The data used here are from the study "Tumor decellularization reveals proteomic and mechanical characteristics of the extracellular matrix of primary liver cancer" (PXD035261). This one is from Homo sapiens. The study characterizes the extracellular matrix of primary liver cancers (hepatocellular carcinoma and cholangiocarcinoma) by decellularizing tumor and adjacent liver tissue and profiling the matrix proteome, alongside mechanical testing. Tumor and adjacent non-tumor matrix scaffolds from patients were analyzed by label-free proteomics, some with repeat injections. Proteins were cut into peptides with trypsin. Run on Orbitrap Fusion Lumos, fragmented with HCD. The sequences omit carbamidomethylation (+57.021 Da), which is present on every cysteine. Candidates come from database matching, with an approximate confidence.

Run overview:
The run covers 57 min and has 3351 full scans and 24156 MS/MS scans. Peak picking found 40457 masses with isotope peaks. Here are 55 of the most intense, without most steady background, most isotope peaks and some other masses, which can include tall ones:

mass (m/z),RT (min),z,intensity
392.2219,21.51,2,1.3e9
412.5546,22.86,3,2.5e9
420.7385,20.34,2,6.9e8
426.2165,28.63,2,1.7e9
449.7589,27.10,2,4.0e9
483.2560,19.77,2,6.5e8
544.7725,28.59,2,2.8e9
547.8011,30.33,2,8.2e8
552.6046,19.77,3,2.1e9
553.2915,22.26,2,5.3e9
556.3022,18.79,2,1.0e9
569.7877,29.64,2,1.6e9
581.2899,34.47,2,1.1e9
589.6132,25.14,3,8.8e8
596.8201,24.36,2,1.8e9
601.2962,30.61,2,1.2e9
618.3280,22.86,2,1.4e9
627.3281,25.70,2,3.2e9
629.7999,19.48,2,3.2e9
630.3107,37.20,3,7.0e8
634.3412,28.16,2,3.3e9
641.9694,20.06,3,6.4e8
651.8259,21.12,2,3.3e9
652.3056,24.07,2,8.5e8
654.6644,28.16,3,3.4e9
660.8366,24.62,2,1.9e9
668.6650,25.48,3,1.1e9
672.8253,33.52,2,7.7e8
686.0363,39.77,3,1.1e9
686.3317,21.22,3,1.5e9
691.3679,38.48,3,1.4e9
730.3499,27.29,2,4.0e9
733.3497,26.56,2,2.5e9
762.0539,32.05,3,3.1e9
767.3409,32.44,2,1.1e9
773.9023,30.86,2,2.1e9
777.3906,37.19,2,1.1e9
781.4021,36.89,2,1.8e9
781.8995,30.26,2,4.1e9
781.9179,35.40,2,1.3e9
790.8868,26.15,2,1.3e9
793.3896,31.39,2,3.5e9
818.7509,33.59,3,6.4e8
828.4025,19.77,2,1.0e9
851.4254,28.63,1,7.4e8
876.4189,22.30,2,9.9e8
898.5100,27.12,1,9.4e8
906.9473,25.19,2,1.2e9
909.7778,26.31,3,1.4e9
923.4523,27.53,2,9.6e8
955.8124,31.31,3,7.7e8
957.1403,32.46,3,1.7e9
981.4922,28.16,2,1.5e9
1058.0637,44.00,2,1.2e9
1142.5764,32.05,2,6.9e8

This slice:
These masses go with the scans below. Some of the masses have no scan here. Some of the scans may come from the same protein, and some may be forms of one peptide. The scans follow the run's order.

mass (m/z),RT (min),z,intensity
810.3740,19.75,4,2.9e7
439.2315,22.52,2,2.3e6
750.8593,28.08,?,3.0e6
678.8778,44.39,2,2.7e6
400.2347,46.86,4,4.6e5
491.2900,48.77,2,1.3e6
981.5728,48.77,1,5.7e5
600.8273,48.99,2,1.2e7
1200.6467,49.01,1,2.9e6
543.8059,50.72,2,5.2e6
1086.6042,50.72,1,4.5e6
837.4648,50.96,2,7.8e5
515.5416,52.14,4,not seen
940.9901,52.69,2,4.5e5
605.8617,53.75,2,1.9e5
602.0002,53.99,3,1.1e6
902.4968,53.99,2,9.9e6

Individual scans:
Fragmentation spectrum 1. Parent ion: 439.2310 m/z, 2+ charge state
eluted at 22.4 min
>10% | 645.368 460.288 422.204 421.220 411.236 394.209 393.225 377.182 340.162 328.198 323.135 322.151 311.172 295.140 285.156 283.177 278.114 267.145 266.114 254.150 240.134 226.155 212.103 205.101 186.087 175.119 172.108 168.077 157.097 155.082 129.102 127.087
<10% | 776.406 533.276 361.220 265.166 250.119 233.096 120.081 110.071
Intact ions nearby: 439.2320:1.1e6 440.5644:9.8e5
Annotated peaks: 175.119 is y1 +R, 361.220 is y3 +VS, 460.288 is y4 +V, 645.368 is y6 +GQ, 776.406 is y7 +M, 233.096 is b2 +TM, 205.101 is a2
Possible sequences: {"TMGQVVSR": "99%"}
Source protein: Tumor necrosis factor ligand superfamily member 13 (TNFSF13, O75888) (or a close relative)

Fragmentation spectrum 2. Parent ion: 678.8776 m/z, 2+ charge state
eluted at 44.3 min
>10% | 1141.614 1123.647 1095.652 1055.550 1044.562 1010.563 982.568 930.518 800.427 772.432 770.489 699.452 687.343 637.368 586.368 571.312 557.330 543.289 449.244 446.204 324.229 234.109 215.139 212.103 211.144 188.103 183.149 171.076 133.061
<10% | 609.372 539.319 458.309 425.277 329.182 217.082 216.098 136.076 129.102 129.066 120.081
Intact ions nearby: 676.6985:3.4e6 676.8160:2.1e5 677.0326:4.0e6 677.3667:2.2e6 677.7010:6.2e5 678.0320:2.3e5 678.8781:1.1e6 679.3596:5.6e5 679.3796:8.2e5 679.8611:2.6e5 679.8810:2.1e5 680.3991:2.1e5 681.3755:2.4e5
Annotated peaks: 133.061 is y1 +N, 234.109 is y2 +T, 557.330 is y5 +PLL, 543.289 is b5, 687.343 is b7 +SG, 800.427 is b8 +I, 449.244 is b9^2 +P, 1010.563 is b10 +L, 1123.647 is b11 +L, 216.098 is y2-18, 217.082 is y2-17, 329.182 is y3-18, 539.319 is y5-18, 772.432 is a8, 982.568 is a10, 1095.652 is a11, 183.149 is internal IP-28, 211.144 is internal IP, 215.139 is internal LT, 324.229 is internal IPL, 425.277 is internal PLLT
Possible sequences: {"RTAVDSGIPLLTN": "99%"}
Source protein: Carbamoyl-phosphate synthase [ammonia], mitochondrial (CPS1, P31327)

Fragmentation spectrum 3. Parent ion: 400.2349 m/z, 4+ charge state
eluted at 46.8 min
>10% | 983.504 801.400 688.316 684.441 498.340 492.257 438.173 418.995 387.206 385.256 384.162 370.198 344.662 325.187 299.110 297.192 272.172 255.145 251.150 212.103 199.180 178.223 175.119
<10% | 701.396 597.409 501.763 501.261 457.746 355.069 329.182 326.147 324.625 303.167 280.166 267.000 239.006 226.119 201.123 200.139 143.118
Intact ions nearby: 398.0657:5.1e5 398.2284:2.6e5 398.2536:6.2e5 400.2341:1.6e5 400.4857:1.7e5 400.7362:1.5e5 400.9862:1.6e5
Annotated peaks: 175.119 is y1 +R, 272.172 is y2 +P, 385.256 is y3 +I, 498.340 is y4 +I, 597.409 is y5 +V, 684.441 is y6 +S, 251.150 is b2 +HL, 688.316 is b6, 344.662 is b6^2, 801.400 is b7 +I, 457.746 is b8^2 +L, 501.261 is b9^2 +S, 255.145 is y2-17, 370.198 is b3-18, 983.504 is b9-18, 492.257 is b9-18^2, 201.123 is internal LS, 438.173 is internal HQGD, 501.763 is b9^2 13C
Possible sequences: {"HLHQGDILSVIIPR": "99%"}
Source protein: Tumor necrosis factor ligand superfamily member 13 (TNFSF13, O75888) (or a close relative)

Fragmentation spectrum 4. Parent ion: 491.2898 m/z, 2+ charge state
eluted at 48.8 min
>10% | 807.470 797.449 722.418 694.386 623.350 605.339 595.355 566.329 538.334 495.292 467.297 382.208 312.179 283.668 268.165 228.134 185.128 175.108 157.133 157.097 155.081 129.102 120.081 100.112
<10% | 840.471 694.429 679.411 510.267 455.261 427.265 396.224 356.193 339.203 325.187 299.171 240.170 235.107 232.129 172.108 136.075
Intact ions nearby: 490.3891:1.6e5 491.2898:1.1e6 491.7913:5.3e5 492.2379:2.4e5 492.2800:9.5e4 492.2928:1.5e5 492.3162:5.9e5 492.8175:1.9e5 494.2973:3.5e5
Annotated peaks: 797.449 is y10, 185.128 is b2 +LA, 299.171 is b4 +GG, 356.193 is b5 +G, 455.261 is b6 +V, 722.418 is b9 +LGP, 339.203 is y4-18, 157.133 is a2, 427.265 is a6
Possible sequences: {"LAGGGVLGPAGL": "85%"}
Source protein: Proline-rich protein 12 (PRR12, Q9ULL5)

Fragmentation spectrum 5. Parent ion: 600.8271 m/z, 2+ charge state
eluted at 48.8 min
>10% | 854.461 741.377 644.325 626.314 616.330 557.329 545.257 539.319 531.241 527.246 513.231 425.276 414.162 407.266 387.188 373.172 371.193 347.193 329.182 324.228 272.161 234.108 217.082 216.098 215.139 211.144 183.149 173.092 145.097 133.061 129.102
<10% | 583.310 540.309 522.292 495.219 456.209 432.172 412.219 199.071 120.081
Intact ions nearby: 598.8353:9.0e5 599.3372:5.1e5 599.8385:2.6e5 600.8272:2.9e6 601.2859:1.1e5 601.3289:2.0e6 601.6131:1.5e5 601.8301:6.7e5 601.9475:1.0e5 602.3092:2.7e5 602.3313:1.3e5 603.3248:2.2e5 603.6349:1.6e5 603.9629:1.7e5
Compared with scan 2, this peptide measures about 156.10 Da lighter. The peaks in common include scan 2's y1, y2 and y5. Moved by the same mass: scan 2's b5 to 387.188 (b4 here), b7 to 531.241 (b6 here), b8 to 644.325 (b7 here), b10 to 854.461 (b9 here).
Annotated peaks: 133.061 is y1 +N, 234.108 is y2 +T, 347.193 is y3 +L, 557.329 is y5 +PL, 173.092 is b2 +TA, 272.161 is b3 +V, 387.188 is b4 +D, 531.241 is b6 +SG, 644.325 is b7 +I, 741.377 is b8 +P, 854.461 is b9 +L, 216.098 is y2-18, 217.082 is y2-17, 329.182 is y3-18, 539.319 is y5-18, 456.209 is b5-18, 513.231 is b6-18, 626.314 is b7-18, 145.097 is a2, 616.330 is a7, 183.149 is internal IP-28, 211.144 is internal IP, 215.139 is internal LT, 324.228 is internal IPL, 373.172 is internal AVDS, 425.276 is internal PLLT
Possible sequences: {"TAVDSGIPLLTN": "99%"}
Source protein: Carbamoyl-phosphate synthase [ammonia], mitochondrial (CPS1, P31327)

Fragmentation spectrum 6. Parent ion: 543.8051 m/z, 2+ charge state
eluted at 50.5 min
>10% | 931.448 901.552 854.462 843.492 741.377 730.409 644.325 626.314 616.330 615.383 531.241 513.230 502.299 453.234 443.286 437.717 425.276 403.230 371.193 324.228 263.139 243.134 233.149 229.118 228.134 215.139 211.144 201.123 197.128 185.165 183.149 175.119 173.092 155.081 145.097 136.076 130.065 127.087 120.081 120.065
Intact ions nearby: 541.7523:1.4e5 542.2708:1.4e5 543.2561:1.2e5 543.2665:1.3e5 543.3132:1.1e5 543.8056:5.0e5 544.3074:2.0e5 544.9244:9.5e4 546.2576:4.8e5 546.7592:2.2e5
Compared with scan 5, this peptide measures about 114.04 Da lighter. Shared peaks include scan 5's b2, b6, b7, b8 and b9. Moved by the same mass: scan 5's y2 to 120.065 (y1 here), y3 to 233.149 (y2 here), y5 to 443.286 (y4 here).
Annotated peaks: 120.065 is y1 +T, 233.149 is y2 +L, 443.286 is y4 +PL, 173.092 is b2 +TA, 531.241 is b6, 644.325 is b7 +I, 741.377 is b8 +P, 854.462 is b9 +L, 215.139 is y2-18, 425.276 is y4-18, 155.081 is b2-18, 513.230 is b6-18, 626.314 is b7-18, 145.097 is a2, 616.330 is a7, 183.149 is internal IP-28, 211.144 is internal IP, 324.228 is internal IPL
Possible sequences: {"TAVDSGIPLLT": "99%"}
Source protein: Carbamoyl-phosphate synthase [ammonia], mitochondrial (CPS1, P31327)

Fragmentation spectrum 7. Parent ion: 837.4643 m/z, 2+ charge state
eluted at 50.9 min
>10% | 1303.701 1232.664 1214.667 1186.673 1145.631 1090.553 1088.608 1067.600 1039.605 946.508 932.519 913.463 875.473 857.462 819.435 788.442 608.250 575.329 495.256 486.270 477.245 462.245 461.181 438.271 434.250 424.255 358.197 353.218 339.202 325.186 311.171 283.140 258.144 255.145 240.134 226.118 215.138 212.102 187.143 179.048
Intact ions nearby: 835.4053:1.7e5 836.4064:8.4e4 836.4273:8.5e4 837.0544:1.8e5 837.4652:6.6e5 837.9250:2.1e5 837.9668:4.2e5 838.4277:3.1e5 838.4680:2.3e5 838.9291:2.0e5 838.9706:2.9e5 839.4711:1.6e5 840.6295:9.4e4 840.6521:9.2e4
Annotated peaks: 358.197 is y3 +PEL, 495.256 is y4 +H, 819.435 is y7 +PNI, 932.519 is y8 +L, 1088.608 is y10 +GV, 1145.631 is y11 +G, 1232.664 is y12 +S, 1303.701 is y13 +A, 258.144 is b3 +GVT, 477.245 is y4-18, 240.134 is b3-18, 353.218 is b4-18, 424.255 is b5-18, 187.143 is internal TI-28, 212.102 is internal PN, 215.138 is internal TI, 325.186 is internal LPN, 438.271 is internal LPNI, 462.245 is internal PNIH
Possible sequences: {"GVTIASGGVLPNIHPEL": "99%"}
Source protein: Core histone macro-H2A.1 (MACROH2A1, O75367)

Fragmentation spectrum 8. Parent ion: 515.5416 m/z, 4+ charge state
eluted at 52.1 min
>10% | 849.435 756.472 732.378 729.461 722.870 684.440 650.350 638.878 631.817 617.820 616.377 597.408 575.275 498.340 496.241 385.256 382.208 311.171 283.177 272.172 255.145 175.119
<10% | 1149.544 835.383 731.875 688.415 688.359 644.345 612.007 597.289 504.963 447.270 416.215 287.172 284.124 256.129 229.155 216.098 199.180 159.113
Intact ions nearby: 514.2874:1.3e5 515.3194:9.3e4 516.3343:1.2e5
Against scan 3, the neutral mass is about 461.23 Da heavier. Shared peaks include scan 3's y1, y2, y3, y4, y5 and y6. Shifted by that mass, divided by the ion's charge: scan 3's b6 to 1149.544 (b11 here), b6^2 to 575.275 (b11^2 here), b8^2 to 688.359 (b13^2 here), b9^2 to 731.875 (b14^2 here).
Annotated peaks: 175.119 is y1 +R, 272.172 is y2 +P, 385.256 is y3 +I, 498.340 is y4 +I, 597.408 is y5 +V, 684.440 is y6 +S, 216.098 is b3 +SAG, 849.435 is b8, 1149.544 is b11 +QGD, 575.275 is b11^2, 631.817 is b12^2 +I, 688.359 is b13^2 +L, 731.875 is b14^2 +S, 255.145 is y2-17, 416.215 is b8-18^2, 722.870 is b14-18^2, 732.378 is b14^2 13C
Possible sequences: {"SAGVFHLHQGDILSVIIPR": "99%"}
Source protein: Tumor necrosis factor ligand superfamily member 13 (TNFSF13, O75888) (or a close relative)

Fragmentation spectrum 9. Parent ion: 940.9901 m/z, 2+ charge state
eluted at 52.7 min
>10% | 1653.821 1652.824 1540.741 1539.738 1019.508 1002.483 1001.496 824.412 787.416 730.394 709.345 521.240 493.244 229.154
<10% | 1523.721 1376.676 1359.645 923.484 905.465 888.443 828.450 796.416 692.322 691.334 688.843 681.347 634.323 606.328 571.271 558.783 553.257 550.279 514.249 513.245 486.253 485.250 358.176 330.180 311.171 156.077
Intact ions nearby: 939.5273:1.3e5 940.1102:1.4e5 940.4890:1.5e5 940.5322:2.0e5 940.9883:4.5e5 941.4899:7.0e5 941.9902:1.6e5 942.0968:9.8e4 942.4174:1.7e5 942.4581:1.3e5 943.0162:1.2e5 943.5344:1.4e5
Annotated peaks: 229.154 is y2 +PL, 709.345 is b6, 905.465 is b8 +PV, 1019.508 is b9 +N, 558.783 is b10^2 +P, 1376.676 is b12 +PY, 688.843 is b12^2, 1539.738 is b13 +Y, 1652.824 is b14 +I, 691.334 is b6-18, 692.322 is b6-17, 888.443 is b8-17, 1001.496 is b9-18, 1002.483 is b9-17, 1359.645 is b12-17, 681.347 is a6, 311.171 is internal PVN, 358.176 is internal PPY, 521.240 is internal PPYY, 634.323 is internal PPYYI, 1540.741 is b13 13C, 1653.821 is b14 13C
Possible sequences: {"QCIVAHPVNPPYYIPL": "90%"}
Source protein: Lambda-crystallin homolog (CRYL1, Q9Y2S2)

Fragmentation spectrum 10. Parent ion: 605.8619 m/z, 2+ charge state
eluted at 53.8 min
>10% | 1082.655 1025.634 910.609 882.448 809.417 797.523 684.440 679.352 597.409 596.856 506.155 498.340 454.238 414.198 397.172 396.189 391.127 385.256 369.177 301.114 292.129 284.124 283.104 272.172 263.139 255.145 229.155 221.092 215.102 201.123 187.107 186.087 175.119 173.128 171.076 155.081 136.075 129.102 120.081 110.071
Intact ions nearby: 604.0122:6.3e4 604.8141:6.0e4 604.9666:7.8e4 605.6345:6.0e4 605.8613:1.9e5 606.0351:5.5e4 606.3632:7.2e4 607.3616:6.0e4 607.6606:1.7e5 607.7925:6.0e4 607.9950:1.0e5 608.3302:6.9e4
Compared with scan 3, the neutral mass is about 387.20 Da lighter. Recurring here: that scan's y1, y2, y3, y4, y5 and y6. Shifted by that mass: scan 3's b6 to 301.114 (b3 here), b7 to 414.198 (b4 here).
Annotated peaks: 175.119 is y1 +R, 272.172 is y2 +P, 385.256 is y3 +I, 498.340 is y4 +I, 597.409 is y5 +V, 684.440 is y6 +S, 797.523 is y7 +L, 910.609 is y8 +I, 1025.634 is y9 +D, 1082.655 is y10 +G, 186.087 is b2 +QG, 301.114 is b3 +D, 414.198 is b4 +I, 255.145 is y2-17, 283.104 is b3-18, 396.189 is b4-18, 397.172 is b4-17, 596.856 is prec-18^2, 173.128 is internal LS-28, 187.107 is internal SV, 201.123 is internal LS
Possible sequences: {"QGDILSVIIPR": "99%"}
Source protein: Tumor necrosis factor ligand superfamily member 13 (TNFSF13, O75888) (or a close relative)

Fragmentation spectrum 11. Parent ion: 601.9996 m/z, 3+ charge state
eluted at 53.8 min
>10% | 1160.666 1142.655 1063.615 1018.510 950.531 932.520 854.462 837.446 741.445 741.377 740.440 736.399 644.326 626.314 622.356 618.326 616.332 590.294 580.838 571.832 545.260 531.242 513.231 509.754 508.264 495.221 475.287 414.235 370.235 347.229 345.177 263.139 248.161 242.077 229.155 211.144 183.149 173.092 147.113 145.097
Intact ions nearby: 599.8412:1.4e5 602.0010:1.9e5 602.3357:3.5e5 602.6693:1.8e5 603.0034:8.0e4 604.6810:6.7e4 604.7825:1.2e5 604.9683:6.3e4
Against scan 5, this peptide measures about 603.34 Da heavier. The peaks in common include that scan's b2, b6, b7, b8 and b9. Shifted by that mass: that scan's y1 to 736.399 (y6 here), y2 to 837.446 (y7 here), y3 to 950.531 (y8 here), y5 to 1160.666 (y10 here).
Annotated peaks: 147.113 is y1 +K, 248.161 is y2 +T, 347.229 is y3 +V, 475.287 is y4 +Q, 622.356 is y5 +F, 736.399 is y6 +N, 837.446 is y7 +T, 950.531 is y8 +L, 1063.615 is y9 +L, 1160.666 is y10 +P, 580.838 is y10^2, 173.092 is b2 +TA, 531.242 is b6, 644.326 is b7 +I, 741.377 is b8 +P, 854.462 is b9 +L, 932.520 is y8-18, 1142.655 is y10-18, 571.832 is y10-18^2, 513.231 is b6-18, 626.314 is b7-18, 145.097 is a2, 616.332 is a7, 183.149 is internal IP-28, 211.144 is internal IP
Possible sequences: {"TAVDSGIPLLTNFQVTK": "99%"}
Source protein: Carbamoyl-phosphate synthase [ammonia], mitochondrial (CPS1, P31327)

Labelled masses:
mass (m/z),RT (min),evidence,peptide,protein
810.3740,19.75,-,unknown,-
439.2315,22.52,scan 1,TMGQVVSR,TNFSF13 (or a close relative)
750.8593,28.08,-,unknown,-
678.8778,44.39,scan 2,RTAVDSGIPLLTN,CPS1
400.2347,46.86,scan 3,HLHQGDILSVIIPR,TNFSF13 (or a close relative)
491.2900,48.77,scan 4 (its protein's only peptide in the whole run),LAGGGVLGPAGL,PRR12 (rests on one peptide)
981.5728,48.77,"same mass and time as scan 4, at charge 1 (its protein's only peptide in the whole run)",LAGGGVLGPAGL,PRR12 (rests on one peptide)
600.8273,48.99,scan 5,TAVDSGIPLLTN,CPS1
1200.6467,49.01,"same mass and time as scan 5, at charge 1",TAVDSGIPLLTN,CPS1
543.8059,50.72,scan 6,TAVDSGIPLLT,CPS1
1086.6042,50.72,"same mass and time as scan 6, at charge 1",TAVDSGIPLLT,CPS1
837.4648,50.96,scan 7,GVTIASGGVLPNIHPEL,MACROH2A1
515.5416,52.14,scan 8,SAGVFHLHQGDILSVIIPR,TNFSF13 (or a close relative)
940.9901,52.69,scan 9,QCIVAHPVNPPYYIPL,CRYL1
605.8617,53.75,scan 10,QGDILSVIIPR,TNFSF13 (or a close relative)
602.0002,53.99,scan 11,TAVDSGIPLLTNFQVTK,CPS1
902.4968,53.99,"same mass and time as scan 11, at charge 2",TAVDSGIPLLTNFQVTK,CPS1

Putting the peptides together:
- Scans 1, 3, 8 and 10: 4 peptides of Tumor necrosis factor ligand superfamily member 13 (TNFSF13, O75888). These scans cover residues 177-184 and 213-231 of its 250 residues. Each could also come from a close relative.
- Scans 2, 5, 6 and 11: 4 peptides of Carbamoyl-phosphate synthase [ammonia], mitochondrial (CPS1, P31327). These scans cover residues 1454-1471 of its 1500 residues.